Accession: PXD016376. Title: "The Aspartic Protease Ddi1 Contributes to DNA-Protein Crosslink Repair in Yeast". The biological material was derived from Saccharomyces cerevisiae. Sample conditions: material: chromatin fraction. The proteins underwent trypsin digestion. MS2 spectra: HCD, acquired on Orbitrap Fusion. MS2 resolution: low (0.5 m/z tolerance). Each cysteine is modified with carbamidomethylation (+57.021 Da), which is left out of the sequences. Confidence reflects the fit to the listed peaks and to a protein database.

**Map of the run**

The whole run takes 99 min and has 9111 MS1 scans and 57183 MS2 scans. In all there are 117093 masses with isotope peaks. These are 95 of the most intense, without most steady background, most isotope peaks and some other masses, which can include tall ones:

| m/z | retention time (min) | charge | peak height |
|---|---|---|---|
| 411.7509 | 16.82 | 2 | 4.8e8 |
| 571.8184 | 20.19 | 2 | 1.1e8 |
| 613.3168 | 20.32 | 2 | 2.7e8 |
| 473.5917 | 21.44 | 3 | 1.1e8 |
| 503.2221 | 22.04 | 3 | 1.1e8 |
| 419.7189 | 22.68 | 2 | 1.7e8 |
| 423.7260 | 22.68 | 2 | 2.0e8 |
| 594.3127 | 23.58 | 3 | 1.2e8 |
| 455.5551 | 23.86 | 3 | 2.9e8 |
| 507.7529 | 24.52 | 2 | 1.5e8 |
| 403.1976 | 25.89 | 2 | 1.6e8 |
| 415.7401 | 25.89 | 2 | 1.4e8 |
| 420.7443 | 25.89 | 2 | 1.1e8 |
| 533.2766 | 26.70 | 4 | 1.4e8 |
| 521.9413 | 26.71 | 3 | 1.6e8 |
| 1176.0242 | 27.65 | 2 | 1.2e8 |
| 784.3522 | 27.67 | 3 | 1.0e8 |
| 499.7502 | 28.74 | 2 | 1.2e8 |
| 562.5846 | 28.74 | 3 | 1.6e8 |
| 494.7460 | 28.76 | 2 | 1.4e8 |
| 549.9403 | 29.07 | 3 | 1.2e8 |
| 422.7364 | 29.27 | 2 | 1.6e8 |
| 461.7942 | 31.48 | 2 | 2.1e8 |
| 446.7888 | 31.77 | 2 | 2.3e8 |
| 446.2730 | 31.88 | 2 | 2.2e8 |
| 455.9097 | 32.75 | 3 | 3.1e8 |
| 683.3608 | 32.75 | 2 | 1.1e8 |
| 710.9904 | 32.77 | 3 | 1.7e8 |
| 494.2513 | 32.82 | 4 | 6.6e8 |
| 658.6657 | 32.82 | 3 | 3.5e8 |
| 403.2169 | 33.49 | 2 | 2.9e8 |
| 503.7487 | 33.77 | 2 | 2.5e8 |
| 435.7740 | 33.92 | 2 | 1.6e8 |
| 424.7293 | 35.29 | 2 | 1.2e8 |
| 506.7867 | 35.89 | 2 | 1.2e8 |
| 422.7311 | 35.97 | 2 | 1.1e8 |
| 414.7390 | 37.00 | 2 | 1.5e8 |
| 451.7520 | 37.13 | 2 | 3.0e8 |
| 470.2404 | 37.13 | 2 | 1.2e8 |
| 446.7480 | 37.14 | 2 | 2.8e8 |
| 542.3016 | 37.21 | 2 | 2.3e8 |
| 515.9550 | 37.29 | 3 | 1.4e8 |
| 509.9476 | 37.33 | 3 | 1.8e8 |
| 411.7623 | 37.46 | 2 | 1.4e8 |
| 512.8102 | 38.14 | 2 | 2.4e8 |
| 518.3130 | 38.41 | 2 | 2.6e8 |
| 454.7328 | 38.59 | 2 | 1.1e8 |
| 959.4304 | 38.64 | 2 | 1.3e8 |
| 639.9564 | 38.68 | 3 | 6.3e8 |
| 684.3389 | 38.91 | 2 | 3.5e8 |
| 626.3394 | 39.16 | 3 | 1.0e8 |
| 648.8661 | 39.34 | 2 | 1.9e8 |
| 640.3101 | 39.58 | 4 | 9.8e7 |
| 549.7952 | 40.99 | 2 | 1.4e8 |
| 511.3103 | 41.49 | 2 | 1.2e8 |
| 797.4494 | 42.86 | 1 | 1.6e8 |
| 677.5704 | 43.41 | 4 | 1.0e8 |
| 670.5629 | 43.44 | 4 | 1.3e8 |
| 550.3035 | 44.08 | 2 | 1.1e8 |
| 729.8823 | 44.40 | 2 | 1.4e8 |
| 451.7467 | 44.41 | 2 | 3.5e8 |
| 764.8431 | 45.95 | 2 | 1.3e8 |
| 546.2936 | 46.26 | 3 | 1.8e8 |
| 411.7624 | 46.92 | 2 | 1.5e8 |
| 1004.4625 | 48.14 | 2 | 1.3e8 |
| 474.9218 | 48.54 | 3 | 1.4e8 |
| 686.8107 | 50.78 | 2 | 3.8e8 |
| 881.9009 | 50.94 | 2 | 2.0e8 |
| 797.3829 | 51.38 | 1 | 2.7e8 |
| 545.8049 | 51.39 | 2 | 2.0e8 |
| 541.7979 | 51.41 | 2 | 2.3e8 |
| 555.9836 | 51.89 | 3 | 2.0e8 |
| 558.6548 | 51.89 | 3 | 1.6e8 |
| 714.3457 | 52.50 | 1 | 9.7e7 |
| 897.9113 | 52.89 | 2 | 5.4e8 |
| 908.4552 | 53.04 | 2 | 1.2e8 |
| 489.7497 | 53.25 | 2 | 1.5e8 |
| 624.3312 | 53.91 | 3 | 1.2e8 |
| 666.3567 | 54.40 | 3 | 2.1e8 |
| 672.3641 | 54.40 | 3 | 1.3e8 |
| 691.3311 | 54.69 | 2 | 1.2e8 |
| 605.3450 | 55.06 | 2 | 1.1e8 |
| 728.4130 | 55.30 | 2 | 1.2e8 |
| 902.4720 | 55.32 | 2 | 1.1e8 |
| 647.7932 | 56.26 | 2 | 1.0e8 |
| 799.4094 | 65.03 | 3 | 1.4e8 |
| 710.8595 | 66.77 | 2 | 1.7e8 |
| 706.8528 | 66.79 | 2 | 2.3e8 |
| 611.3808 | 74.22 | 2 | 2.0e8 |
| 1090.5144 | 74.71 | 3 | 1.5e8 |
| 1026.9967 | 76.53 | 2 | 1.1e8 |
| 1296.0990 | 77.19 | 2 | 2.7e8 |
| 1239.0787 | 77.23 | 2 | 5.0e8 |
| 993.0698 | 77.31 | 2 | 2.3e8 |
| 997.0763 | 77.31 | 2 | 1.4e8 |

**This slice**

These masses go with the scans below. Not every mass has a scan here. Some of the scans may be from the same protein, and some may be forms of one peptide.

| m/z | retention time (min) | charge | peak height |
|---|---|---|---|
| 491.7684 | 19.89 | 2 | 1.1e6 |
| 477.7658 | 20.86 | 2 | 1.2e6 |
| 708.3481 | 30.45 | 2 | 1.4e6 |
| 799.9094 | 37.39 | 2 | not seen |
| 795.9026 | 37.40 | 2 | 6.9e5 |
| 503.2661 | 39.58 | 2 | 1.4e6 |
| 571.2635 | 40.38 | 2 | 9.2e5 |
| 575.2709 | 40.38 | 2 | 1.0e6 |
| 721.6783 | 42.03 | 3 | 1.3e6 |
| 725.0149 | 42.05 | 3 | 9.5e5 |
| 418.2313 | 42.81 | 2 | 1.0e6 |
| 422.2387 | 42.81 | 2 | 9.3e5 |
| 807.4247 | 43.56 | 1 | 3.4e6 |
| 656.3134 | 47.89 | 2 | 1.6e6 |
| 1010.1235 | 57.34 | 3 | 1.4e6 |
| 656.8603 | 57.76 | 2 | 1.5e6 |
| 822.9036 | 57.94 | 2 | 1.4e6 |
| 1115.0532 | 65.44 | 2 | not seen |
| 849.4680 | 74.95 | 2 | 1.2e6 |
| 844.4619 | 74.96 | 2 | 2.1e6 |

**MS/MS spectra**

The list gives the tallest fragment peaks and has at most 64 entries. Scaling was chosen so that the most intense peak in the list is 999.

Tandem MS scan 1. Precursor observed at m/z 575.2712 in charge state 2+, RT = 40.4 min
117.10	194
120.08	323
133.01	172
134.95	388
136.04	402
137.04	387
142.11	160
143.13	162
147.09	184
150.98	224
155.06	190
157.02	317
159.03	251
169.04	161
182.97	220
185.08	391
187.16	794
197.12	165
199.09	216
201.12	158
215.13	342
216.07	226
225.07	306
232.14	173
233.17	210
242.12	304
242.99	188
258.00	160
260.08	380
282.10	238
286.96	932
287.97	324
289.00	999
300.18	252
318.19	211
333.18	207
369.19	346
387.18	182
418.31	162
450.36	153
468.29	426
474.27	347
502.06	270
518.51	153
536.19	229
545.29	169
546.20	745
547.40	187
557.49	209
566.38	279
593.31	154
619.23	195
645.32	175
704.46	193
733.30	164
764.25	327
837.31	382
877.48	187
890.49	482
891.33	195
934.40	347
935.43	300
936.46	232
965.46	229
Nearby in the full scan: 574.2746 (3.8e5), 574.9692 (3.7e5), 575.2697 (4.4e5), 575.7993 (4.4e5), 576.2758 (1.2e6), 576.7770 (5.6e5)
Fragment matches:
546.20 → y4
890.49 → y7
136.04 → imm. Y
260.08 → b2
242.12 → b2-H2O
566.38 → precursor-H2O^2+
300.18 → y2-H2O
318.19 → y2
891.33 → y7 M+1
155.06 → y1
547.40 → y4 M+1
645.32 → y5
232.14 → a2
First choice: VCMNVPMYK[+8.0142], probability 0.85
Source protein: Glutamate--cysteine ligase (GSH1, P32477)

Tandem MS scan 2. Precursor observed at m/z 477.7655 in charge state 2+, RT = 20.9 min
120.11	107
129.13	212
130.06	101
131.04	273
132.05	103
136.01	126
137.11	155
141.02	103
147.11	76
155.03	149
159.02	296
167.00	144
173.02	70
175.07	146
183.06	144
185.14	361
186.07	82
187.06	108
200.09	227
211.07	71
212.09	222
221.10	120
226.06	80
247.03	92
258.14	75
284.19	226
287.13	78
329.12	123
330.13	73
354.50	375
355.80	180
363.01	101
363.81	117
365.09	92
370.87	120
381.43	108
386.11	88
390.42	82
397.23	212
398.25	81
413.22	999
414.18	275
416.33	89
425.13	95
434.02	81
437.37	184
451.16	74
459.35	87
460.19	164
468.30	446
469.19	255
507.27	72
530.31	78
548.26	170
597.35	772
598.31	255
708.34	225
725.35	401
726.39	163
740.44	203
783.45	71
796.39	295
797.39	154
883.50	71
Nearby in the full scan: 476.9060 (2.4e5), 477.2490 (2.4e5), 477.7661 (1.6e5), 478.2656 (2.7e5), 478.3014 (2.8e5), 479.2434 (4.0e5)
Fragment matches:
597.35 → y5
468.30 → y4
725.35 → y6
185.14 → y1
159.02 → b2
796.39 → y7
131.04 → a2
598.31 → y5 M+1
284.19 → y2
708.34 → y6-NH3
212.09 → b3-H2O
397.23 → y3
726.39 → y6 M+1
797.39 → y7 M+1
141.02 → b2-H2O
398.25 → y3 M+1
530.31 → a6
451.16 → y4-NH3
883.50 → y8
First choice: ASAQEAIVR[+10.0083], probability 0.99
Source protein: Adenylosuccinate lyase (ADE13, Q05911)

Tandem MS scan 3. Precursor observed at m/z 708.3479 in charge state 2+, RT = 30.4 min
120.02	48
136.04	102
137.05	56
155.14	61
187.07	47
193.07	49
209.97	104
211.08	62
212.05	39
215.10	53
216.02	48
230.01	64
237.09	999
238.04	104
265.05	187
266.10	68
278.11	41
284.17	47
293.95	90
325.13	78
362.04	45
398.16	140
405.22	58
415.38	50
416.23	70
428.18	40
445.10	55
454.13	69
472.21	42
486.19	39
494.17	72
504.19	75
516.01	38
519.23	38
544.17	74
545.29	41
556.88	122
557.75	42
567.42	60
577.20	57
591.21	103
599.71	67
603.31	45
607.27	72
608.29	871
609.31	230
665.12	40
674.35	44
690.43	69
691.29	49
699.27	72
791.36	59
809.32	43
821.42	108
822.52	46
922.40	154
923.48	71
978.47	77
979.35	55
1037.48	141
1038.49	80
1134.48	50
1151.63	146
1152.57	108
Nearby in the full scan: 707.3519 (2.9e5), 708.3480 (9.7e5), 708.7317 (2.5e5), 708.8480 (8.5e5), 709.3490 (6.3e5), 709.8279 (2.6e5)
Fragment matches:
237.09 → a2
608.29 → y5
609.31 → y5 M+1
265.05 → b2
922.40 → y8
1151.63 → y10
1037.48 → y9
398.16 → y3
821.42 → y7
1152.57 → y10 M+1
591.21 → y5-NH3
136.04 → imm. Y
1038.49 → y9 M+1
494.17 → b4
699.27 → precursor-H2O^2+
923.48 → y8 M+1
690.43 → y6-NH3
155.14 → y1
791.36 → b7-NH3
577.20 → b5-H2O
1134.48 → y10-NH3
284.17 → y2
822.52 → y7 M+1
362.04 → b3-NH3
519.23 → y9^2+
First choice: TYNDTNVPINEK[+8.0142], probability 0.99
Source protein: Glutamate--cysteine ligase (GSH1, P32477)

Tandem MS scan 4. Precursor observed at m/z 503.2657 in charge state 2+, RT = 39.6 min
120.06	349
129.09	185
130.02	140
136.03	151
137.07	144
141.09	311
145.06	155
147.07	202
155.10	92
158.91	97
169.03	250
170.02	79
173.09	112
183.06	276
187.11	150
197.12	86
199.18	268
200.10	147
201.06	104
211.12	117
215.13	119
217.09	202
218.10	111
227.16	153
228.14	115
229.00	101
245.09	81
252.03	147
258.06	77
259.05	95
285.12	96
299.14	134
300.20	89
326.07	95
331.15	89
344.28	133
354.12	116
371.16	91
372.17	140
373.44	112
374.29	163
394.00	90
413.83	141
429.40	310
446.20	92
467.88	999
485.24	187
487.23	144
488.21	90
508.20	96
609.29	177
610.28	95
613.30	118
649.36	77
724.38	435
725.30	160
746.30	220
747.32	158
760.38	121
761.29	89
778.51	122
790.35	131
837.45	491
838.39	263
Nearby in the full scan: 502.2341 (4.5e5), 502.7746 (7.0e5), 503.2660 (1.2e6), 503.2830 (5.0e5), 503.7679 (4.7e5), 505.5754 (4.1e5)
Fragment matches:
467.88 → y8^2+
837.45 → y7
724.38 → y6
141.09 → a2
838.39 → y7 M+1
169.03 → b2
147.07 → y1
129.09 → y1-H2O
609.29 → y5
725.30 → y6 M+1
136.03 → imm. Y
218.10 → y2
446.20 → y4
331.15 → y3
First choice: APLDYDLAK, probability 0.99
Source protein: Glutamate--cysteine ligase (GSH1, P32477)

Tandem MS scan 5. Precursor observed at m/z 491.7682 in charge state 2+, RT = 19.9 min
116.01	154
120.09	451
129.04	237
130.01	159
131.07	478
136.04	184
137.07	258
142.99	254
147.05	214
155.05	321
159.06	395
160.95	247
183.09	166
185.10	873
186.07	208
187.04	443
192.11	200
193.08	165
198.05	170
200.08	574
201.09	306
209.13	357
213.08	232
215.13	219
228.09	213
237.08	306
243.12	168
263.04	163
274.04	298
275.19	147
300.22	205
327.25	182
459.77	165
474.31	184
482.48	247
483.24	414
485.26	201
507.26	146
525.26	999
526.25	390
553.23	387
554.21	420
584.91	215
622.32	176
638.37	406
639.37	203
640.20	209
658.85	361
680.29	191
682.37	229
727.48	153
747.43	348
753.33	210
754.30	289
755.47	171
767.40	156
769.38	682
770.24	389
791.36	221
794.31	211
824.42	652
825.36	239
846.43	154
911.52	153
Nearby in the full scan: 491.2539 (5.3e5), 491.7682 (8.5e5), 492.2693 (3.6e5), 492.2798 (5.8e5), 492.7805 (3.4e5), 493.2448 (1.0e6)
Fragment matches:
525.26 → y5
824.42 → y8
131.07 → a2
638.37 → y6
159.06 → b2
526.25 → y5 M+1
155.05 → y1
137.07 → y1-H2O
825.36 → y8 M+1
639.37 → y6 M+1
327.25 → y3
198.05 → b3-H2O
767.40 → y7
911.52 → y9
507.26 → y5-H2O
First choice: ASGELPTTAK[+8.0142], probability 0.99
Source protein: Glutamate--cysteine ligase (GSH1, P32477)

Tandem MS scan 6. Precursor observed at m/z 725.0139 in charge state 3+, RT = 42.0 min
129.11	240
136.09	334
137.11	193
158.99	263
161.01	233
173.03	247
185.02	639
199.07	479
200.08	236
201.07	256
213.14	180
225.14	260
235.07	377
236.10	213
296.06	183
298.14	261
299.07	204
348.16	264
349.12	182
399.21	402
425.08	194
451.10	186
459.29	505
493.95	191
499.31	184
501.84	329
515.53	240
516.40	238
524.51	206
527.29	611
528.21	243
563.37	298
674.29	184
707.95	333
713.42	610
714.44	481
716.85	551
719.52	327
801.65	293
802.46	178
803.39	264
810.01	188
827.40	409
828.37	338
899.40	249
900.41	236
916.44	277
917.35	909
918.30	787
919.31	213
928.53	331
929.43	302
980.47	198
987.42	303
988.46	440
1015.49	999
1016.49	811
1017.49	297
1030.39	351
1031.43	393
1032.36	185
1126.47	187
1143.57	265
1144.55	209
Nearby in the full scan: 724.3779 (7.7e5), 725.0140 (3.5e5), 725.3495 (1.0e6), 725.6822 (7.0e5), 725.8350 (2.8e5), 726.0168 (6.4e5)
Fragment matches:
1015.49 → y8
917.35 → b8
1016.49 → y8 M+1
185.02 → y1
527.29 → y4
713.42 → y5
459.29 → b8^2+
827.40 → y6
399.21 → y3
1030.39 → b9
928.53 → y7
563.37 → y9-H2O^2+
1143.57 → y9
803.39 → b7
158.99 → imm. W
298.14 → y2
899.40 → b8-H2O
528.21 → y4 M+1
161.01 → a2
1144.55 → y9 M+1
674.29 → b6
First choice: TSSNHFENIQSTNWQTLR[+10.0083], probability 0.99
Source protein: Glutamate--cysteine ligase (GSH1, P32477)

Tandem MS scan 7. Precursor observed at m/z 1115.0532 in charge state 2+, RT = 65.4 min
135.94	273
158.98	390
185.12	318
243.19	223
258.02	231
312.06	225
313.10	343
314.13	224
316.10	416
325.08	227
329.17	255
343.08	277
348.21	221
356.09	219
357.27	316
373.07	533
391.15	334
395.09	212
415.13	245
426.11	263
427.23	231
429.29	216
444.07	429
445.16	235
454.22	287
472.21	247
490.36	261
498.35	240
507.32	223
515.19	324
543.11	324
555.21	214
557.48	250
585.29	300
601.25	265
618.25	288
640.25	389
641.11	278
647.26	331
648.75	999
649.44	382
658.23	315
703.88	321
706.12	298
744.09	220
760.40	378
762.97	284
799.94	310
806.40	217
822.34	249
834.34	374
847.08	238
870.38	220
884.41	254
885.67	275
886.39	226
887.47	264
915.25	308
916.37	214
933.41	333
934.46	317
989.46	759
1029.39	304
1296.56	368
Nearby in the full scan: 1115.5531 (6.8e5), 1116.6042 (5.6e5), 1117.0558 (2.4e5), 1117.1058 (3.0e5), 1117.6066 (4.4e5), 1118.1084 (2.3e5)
Fragment matches:
648.75 → y12^2+
989.46 → y9
373.07 → b3
444.07 → b4
316.10 → b2
640.25 → b6-H2O
760.40 → y7
1296.56 → y12
313.10 → y3
933.41 → b8
647.26 → y6
543.11 → b5
515.19 → a5
185.12 → y1
658.23 → b6
915.25 → b8-H2O
135.94 → imm. Y
426.11 → b4-H2O
884.41 → y16-H2O^2+
870.38 → y8-H2O
356.09 → b3-NH3
First choice: WEGAVDFQPPITQLGNYAGR[+10.0083], probability 0.99
Source protein: Transketolase 2 (TKL2, P33315)

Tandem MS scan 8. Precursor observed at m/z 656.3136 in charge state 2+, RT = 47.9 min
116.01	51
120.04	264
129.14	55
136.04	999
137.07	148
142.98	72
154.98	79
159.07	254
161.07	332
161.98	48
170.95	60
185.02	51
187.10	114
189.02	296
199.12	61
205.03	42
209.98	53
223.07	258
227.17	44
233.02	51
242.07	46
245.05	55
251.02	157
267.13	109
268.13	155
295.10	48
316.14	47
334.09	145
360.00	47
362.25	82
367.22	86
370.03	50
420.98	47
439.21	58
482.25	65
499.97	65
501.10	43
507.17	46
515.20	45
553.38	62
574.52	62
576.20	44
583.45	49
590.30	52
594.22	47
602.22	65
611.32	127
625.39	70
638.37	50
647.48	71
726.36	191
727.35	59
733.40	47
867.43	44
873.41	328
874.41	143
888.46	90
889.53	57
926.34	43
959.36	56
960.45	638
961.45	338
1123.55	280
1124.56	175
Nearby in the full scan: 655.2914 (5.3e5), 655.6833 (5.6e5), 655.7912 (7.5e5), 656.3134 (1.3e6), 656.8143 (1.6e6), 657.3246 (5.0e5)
Fragment matches:
136.04 → imm. Y
960.45 → y8
961.45 → y8 M+1
161.07 → a2
873.41 → y7
189.02 → b2
1123.55 → y9
120.04 → imm. F
726.36 → y6
1124.56 → y9 M+1
268.13 → y2
334.09 → b3-H2O
874.41 → y7 M+1
611.32 → y5
367.22 → y3
154.98 → y1
482.25 → y4
170.95 → b2-H2O
727.35 → y6 M+1
439.21 → b4
594.22 → y5-NH3
First choice: TSYSFDEDVLK[+8.0142], probability 0.99
Source protein: Transketolase 2 (TKL2, P33315)

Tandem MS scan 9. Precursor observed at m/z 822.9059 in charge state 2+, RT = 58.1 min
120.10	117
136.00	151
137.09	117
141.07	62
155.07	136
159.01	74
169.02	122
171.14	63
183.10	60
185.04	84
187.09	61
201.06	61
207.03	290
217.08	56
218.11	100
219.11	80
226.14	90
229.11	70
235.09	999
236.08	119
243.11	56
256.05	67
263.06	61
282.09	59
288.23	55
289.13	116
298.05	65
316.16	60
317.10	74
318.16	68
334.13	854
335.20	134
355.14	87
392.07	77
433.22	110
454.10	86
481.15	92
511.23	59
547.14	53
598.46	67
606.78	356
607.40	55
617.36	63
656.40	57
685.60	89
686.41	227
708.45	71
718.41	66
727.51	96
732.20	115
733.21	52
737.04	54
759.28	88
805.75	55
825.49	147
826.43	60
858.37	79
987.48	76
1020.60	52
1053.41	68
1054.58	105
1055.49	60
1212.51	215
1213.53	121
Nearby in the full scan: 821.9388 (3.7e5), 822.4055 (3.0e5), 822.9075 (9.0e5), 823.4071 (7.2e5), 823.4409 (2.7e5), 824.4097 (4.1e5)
Fragment matches:
235.09 → b2
334.13 → b3
606.78 → y9^2+
207.03 → a2
1212.51 → y9
136.00 → imm. Y
155.07 → y1
1213.53 → y9 M+1
120.10 → imm. F
433.22 → b4
481.15 → y3
759.28 → y5
987.48 → y7
317.10 → b3-NH3
318.16 → y2
316.16 → b3-H2O
656.40 → y10^2+
217.08 → b2-H2O
First choice: SFVVPQEVYDYYK[+8.0142], probability 0.99
Source protein: Transketolase 2 (TKL2, P33315)

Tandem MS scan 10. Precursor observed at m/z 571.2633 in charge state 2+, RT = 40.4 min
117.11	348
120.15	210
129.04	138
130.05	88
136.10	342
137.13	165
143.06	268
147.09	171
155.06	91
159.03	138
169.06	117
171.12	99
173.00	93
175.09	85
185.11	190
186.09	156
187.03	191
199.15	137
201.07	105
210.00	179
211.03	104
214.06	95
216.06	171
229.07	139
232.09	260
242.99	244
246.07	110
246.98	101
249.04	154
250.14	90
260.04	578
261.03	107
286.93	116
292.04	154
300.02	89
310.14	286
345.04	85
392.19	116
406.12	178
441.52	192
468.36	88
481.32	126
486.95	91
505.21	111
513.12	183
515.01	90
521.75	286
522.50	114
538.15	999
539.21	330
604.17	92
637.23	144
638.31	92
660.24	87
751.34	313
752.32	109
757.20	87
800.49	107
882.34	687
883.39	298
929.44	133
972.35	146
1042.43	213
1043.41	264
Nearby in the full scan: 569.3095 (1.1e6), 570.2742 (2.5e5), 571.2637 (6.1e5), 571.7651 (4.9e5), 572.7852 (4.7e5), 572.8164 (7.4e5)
Relative to scan 1, the neutral mass is about 8.02 Da lighter. Recurring here: scan 1's b2. Moved by the same mass: scan 1's y1 to 147.09, y2 to 310.14, y4 to 538.15, y5 to 637.23, y7 to 882.34.
Fragment matches:
538.15 → y4
882.34 → y7
260.04 → b2
136.10 → imm. Y
539.21 → y4 M+1
751.34 → y6
883.39 → y7 M+1
310.14 → y2
521.75 → y8^2+
232.09 → a2
1042.43 → y8
147.09 → y1
637.23 → y5
129.04 → y1-H2O
505.21 → b4
752.32 → y6 M+1
604.17 → b5
First choice: VCMNVPMYK, probability 0.99
Source protein: Glutamate--cysteine ligase (GSH1, P32477)

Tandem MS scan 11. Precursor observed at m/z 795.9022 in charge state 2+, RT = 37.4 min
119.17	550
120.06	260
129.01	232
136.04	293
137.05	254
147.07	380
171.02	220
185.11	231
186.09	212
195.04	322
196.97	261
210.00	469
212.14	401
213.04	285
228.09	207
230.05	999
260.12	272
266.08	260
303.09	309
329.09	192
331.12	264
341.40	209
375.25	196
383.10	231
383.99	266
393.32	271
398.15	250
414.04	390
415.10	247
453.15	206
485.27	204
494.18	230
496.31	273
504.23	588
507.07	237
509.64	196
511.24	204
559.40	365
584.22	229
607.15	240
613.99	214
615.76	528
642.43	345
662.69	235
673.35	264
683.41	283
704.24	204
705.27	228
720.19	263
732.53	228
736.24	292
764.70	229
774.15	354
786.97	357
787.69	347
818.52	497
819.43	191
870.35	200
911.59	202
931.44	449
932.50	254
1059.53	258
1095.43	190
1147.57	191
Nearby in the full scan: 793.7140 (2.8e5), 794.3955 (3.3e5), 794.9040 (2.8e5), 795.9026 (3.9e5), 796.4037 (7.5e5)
Fragment matches:
230.05 → b2
504.23 → y4
818.52 → y7
931.44 → y8
212.14 → b2-H2O
147.07 → y1
786.97 → precursor-H2O^2+
787.69 → precursor-NH3^2+
303.09 → a3
260.12 → y2
331.12 → b3
1059.53 → y9
932.50 → y8 M+1
129.01 → y1-H2O
704.24 → y6
870.35 → b8-NH3
375.25 → y3
819.43 → y7 M+1
First choice: TQTNSQINSIEDIK, probability 0.99
Source protein: Vacuolar protein sorting-associated protein 45 (VPS45, P38932)

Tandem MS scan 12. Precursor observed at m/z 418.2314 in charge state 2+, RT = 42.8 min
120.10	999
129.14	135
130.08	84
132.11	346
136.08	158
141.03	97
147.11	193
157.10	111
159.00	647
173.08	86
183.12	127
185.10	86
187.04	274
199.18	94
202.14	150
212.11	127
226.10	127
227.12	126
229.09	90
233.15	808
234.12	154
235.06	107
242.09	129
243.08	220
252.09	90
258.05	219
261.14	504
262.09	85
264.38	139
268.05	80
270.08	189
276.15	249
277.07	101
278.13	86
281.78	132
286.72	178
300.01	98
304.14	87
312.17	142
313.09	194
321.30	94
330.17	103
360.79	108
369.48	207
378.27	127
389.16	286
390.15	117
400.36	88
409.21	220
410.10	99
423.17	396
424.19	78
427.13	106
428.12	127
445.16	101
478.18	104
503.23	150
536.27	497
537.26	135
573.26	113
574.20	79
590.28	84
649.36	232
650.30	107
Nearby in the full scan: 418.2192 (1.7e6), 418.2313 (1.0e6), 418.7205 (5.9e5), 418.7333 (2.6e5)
Fragment matches:
120.10 → imm. F
159.00 → a2
536.27 → y4
423.17 → y3
187.04 → b2
276.15 → y2
649.36 → y5
409.21 → precursor-H2O^2+
147.11 → y1
537.26 → y4 M+1
650.30 → y5 M+1
424.19 → y3 M+1
First choice: DAILFEK, probability 0.99
Source protein: Glutamate--cysteine ligase (GSH1, P32477)

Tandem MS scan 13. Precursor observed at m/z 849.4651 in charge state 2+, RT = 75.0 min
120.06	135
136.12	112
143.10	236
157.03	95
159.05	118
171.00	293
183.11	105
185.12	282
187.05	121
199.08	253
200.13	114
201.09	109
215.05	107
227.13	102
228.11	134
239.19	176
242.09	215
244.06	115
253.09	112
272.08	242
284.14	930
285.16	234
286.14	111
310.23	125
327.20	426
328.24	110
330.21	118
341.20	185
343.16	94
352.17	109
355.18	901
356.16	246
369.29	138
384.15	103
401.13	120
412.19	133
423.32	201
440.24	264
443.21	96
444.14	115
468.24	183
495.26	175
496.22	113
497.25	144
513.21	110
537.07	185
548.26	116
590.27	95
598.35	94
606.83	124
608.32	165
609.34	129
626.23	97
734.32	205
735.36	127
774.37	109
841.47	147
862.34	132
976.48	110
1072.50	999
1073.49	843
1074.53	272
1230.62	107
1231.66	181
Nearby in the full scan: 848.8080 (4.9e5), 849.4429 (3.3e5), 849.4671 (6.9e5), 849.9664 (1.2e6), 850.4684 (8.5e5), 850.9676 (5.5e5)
Fragment matches:
1072.50 → y8
284.14 → b3
355.18 → b4
1073.49 → y8 M+1
327.20 → a4
171.00 → b2
185.12 → y1
440.24 → a5
356.16 → b4 M+1
272.08 → y2
143.10 → a2
734.32 → y5
468.24 → b5
608.32 → b7-H2O
497.25 → a6
120.06 → imm. F
862.34 → y6
735.36 → y5 M+1
401.13 → y3
159.05 → imm. W
548.26 → y4
1230.62 → y10
384.15 → y3-NH3
626.23 → b7
598.35 → a7
First choice: GLLALGTPLQWFESR[+10.0083], probability 0.99
Source protein: Glutamate--cysteine ligase (GSH1, P32477)

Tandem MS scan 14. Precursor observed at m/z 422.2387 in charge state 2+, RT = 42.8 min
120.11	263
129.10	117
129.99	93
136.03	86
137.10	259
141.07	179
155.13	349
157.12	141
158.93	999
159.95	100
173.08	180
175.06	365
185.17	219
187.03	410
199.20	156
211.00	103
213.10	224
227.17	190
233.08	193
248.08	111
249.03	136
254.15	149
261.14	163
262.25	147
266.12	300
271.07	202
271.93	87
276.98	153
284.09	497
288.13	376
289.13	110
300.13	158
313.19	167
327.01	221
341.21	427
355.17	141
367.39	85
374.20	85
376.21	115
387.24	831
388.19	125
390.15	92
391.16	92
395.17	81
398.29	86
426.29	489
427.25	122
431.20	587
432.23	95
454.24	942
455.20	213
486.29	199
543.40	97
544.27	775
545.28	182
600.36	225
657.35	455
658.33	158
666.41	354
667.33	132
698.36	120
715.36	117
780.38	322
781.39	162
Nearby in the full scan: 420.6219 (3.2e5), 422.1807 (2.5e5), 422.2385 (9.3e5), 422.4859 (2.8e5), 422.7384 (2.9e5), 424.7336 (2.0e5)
Against scan 12, the neutral mass is about 8.01 Da heavier. Recurring here: that scan's b2. Shifted by that mass: that scan's y1 to 155.13, y2 to 284.09, y3 to 431.20, y4 to 544.27, y5 to 657.35.
Fragment matches:
158.93 → a2
544.27 → y4
431.20 → y3
284.09 → y2
657.35 → y5
187.03 → b2
155.13 → y1
120.11 → imm. F
137.10 → y1-H2O
545.28 → y4 M+1
300.13 → b3
658.33 → y5 M+1
432.23 → y3 M+1
395.17 → b4-H2O
First choice: DAILFEK[+8.0142], probability 0.99
Source protein: Glutamate--cysteine ligase (GSH1, P32477)

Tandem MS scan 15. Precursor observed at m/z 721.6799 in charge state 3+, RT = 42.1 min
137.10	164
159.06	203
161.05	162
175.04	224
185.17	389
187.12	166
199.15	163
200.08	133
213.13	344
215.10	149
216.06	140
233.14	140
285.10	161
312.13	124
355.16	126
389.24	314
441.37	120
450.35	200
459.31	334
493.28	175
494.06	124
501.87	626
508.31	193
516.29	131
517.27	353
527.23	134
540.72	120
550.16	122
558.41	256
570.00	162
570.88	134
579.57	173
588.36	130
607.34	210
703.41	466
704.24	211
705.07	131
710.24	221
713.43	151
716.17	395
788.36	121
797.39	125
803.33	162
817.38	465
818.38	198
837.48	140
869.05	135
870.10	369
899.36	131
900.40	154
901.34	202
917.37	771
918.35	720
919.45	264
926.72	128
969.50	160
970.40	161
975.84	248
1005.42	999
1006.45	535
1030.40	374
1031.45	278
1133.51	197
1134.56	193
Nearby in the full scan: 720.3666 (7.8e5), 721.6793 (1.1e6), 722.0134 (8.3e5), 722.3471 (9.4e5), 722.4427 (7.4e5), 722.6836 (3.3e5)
Compared with scan 6, this peptide measures about 10.00 Da lighter. Shared peaks include scan 6's b7, b8, b8^2+ and b9. Moved by the same mass: scan 6's y1 to 175.04, y3 to 389.24, y4 to 517.27, y5 to 703.41, y6 to 817.38.
Fragment matches:
1005.42 → y8
917.37 → b8
1006.45 → y8 M+1
703.41 → y5
817.38 → y6
1030.40 → b9
517.27 → y4
459.31 → b8^2+
389.24 → y3
558.41 → y9-H2O^2+
175.04 → y1
704.24 → y5 M+1
159.06 → imm. W
818.38 → y6 M+1
1133.51 → y9
579.57 → b10^2+
803.33 → b7
161.05 → a2
900.40 → y7-H2O
527.23 → b5
899.36 → b8-H2O
First choice: TSSNHFENIQSTNWQTLR, probability 0.99
Source protein: Glutamate--cysteine ligase (GSH1, P32477)

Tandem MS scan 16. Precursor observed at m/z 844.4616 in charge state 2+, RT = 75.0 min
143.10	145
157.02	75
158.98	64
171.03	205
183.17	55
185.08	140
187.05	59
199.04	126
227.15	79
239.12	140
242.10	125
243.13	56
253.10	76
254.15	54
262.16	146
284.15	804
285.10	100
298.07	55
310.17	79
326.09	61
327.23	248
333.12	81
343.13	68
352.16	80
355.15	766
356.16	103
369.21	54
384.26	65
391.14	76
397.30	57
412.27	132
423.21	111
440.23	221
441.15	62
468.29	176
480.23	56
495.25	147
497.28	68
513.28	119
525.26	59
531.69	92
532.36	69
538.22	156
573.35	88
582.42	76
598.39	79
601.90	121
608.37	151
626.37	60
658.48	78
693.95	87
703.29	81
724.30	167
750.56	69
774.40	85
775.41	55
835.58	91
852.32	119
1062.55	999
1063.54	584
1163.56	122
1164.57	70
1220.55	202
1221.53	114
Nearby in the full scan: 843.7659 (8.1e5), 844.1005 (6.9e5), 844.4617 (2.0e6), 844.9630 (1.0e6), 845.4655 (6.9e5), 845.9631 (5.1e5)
Compared with scan 13, this peptide measures about 10.01 Da lighter. The peaks in common include scan 13's b2, b3, b4, b5 and b7. Moved by the same mass: scan 13's y2 to 262.16, y3 to 391.14, y4 to 538.22, y5 to 724.30, y6 to 852.32.
Fragment matches:
1062.55 → y8
284.15 → b3
355.15 → b4
1063.54 → y8 M+1
327.23 → a4
440.23 → a5
171.03 → b2
1220.55 → y10
468.29 → b5
724.30 → y5
538.22 → y4
608.37 → b7-H2O
262.16 → y2
143.10 → a2
1163.56 → y9
601.90 → y10-H2O^2+
852.32 → y6
1221.53 → y10 M+1
356.16 → b4 M+1
531.69 → y8^2+
835.58 → precursor-H2O^2+
573.35 → y9-H2O^2+
693.95 → y12-H2O^2+
703.29 → y12^2+
598.39 → a7
391.14 → y3
582.42 → y9^2+
157.02 → y1-H2O
1164.57 → y9 M+1
497.28 → a6
158.98 → imm. W
626.37 → b7
525.26 → b6
First choice: GLLALGTPLQWFESR, probability 0.99
Source protein: Glutamate--cysteine ligase (GSH1, P32477)

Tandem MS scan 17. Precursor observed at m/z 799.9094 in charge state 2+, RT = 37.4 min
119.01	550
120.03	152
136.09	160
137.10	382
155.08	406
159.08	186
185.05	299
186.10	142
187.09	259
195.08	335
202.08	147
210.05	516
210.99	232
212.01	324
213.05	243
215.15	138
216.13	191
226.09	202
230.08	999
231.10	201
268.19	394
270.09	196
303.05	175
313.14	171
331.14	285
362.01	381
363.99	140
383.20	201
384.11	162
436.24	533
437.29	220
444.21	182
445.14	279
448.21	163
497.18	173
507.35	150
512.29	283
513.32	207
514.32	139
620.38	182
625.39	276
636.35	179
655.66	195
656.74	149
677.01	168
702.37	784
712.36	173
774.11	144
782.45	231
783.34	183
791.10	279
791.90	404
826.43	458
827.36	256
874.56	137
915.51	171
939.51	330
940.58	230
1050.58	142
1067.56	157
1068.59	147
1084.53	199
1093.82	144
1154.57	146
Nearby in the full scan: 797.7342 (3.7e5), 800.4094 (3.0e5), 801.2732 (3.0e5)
Relative to scan 11, the neutral mass is about 8.01 Da heavier. The peaks in common include that scan's b2 and b3. Moved by the same mass: scan 11's y1 to 155.08, y2 to 268.19, y3 to 383.20, y4 to 512.29, y6 to 712.36.
Fragment matches:
230.08 → b2
826.43 → y7
155.08 → y1
268.19 → y2
137.10 → y1-H2O
939.51 → y8
212.01 → b2-H2O
331.14 → b3
512.29 → y4
791.10 → precursor-H2O^2+
445.14 → b4
625.39 → y5
827.36 → y7 M+1
940.58 → y8 M+1
383.20 → y3
303.05 → a3
712.36 → y6
313.14 → b3-H2O
1067.56 → y9
202.08 → a2
1154.57 → y10
1050.58 → y9-NH3
First choice: TQTNSQINSIEDIK[+8.0142], probability 0.99
Source protein: Vacuolar protein sorting-associated protein 45 (VPS45, P38932)

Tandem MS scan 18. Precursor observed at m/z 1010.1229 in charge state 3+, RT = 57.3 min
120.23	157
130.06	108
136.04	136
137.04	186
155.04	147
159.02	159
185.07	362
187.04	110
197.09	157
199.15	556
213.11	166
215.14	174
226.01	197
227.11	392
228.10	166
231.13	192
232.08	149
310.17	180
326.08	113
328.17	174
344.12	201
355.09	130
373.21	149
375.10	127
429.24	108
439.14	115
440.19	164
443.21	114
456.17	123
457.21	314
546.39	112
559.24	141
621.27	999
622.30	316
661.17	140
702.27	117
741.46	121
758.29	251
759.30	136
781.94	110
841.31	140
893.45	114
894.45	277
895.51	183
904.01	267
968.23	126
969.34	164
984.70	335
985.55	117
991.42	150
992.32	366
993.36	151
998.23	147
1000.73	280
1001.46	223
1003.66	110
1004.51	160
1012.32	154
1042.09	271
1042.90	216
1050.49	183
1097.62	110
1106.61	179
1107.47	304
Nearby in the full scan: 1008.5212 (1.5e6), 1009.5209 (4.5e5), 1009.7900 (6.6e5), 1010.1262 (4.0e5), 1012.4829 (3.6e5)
Fragment matches:
621.27 → y5
199.15 → a2
227.11 → b2
992.32 → y8
984.70 → y17^2+
622.30 → y5 M+1
457.21 → b4
1042.09 → y18^2+
758.29 → y6
310.17 → b3-H2O
1106.61 → y19^2+
328.17 → b3
993.36 → y8 M+1
232.08 → y2
841.31 → y14^2+
759.30 → y6 M+1
136.04 → imm. Y
546.39 → y9^2+
781.94 → y20^3+
1003.66 → precursor-H2O^3+
429.24 → a4
First choice: ILTELNMEDSSLCEANDVSFHPEYGR via the M+2 peak, probability 0.98
Source protein: Glutamate--cysteine ligase (GSH1, P32477)

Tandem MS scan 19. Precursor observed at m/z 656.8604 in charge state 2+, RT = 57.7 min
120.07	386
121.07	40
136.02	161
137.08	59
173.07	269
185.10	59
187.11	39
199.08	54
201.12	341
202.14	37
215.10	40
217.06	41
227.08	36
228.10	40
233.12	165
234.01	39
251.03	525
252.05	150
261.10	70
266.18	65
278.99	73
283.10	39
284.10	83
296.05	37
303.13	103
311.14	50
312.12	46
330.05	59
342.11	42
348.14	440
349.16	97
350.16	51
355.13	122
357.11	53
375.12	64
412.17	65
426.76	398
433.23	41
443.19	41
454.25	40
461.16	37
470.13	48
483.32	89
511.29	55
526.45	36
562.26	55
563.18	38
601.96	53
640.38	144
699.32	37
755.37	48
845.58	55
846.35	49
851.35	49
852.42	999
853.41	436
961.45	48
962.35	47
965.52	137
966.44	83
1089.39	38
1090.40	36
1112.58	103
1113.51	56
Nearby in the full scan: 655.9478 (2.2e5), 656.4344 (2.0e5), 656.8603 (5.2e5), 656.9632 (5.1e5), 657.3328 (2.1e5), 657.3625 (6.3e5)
Fragment matches:
852.42 → y7
348.14 → b3
853.41 → y7 M+1
426.76 → y7^2+
120.07 → imm. F
201.12 → b2
173.07 → a2
640.38 → y5
965.52 → y8
1112.58 → y9
483.32 → y8^2+
966.44 → y8 M+1
412.17 → y3
185.10 → y1
1113.51 → y9 M+1
511.29 → y4
755.37 → y6
443.19 → b4-H2O
433.23 → a4
461.16 → b4
First choice: SLFLPDEVINR[+10.0083], probability 0.99
Source protein: Glutamate--cysteine ligase (GSH1, P32477)

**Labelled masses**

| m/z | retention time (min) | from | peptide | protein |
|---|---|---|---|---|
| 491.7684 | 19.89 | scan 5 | ASGELPTTAK[+8.0142] | GSH1 |
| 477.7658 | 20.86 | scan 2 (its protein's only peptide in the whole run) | ASAQEAIVR[+10.0083] | ADE13 (rests on one peptide) |
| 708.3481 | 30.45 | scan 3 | TYNDTNVPINEK[+8.0142] | GSH1 |
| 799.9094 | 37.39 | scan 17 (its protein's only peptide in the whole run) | TQTNSQINSIEDIK[+8.0142] | VPS45 (rests on one peptide) |
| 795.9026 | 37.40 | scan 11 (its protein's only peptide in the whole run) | TQTNSQINSIEDIK | VPS45 (rests on one peptide) |
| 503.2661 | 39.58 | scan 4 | APLDYDLAK | GSH1 |
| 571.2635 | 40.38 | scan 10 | VCMNVPMYK | GSH1 |
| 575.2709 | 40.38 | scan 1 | VCMNVPMYK[+8.0142] | GSH1 |
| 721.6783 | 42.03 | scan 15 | TSSNHFENIQSTNWQTLR | GSH1 |
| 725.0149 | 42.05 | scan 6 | TSSNHFENIQSTNWQTLR[+10.0083] | GSH1 |
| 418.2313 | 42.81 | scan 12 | DAILFEK | GSH1 |
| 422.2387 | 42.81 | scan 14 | DAILFEK[+8.0142] | GSH1 |
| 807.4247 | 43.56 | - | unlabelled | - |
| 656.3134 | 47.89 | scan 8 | TSYSFDEDVLK[+8.0142] | TKL2 |
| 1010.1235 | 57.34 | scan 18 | ILTELNMEDSSLCEANDVSFHPEYGR via the M+2 peak | GSH1 |
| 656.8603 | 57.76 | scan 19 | SLFLPDEVINR[+10.0083] | GSH1 |
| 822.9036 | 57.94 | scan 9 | SFVVPQEVYDYYK[+8.0142] | TKL2 |
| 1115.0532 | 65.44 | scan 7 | WEGAVDFQPPITQLGNYAGR[+10.0083] | TKL2 |
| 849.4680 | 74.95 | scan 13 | GLLALGTPLQWFESR[+10.0083] | GSH1 |
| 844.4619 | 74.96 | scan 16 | GLLALGTPLQWFESR | GSH1 |

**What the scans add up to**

- Scans 1, 3, 4, 5, 6, 10, 12, 13, 14, 15, 16, 18 and 19: 9 peptides of Glutamate--cysteine ligase (GSH1, P32477). These scans cover residues 2-16, 74-99, 183-193, 212-220, 378-389, 400-408, 432-449, 524-530 and 603-612 of its 678 residues.
- Scans 7, 8 and 9: 3 peptides of Transketolase 2 (TKL2, P33315). These scans cover residues 195-205, 286-298 and 391-410 of its 681 residues.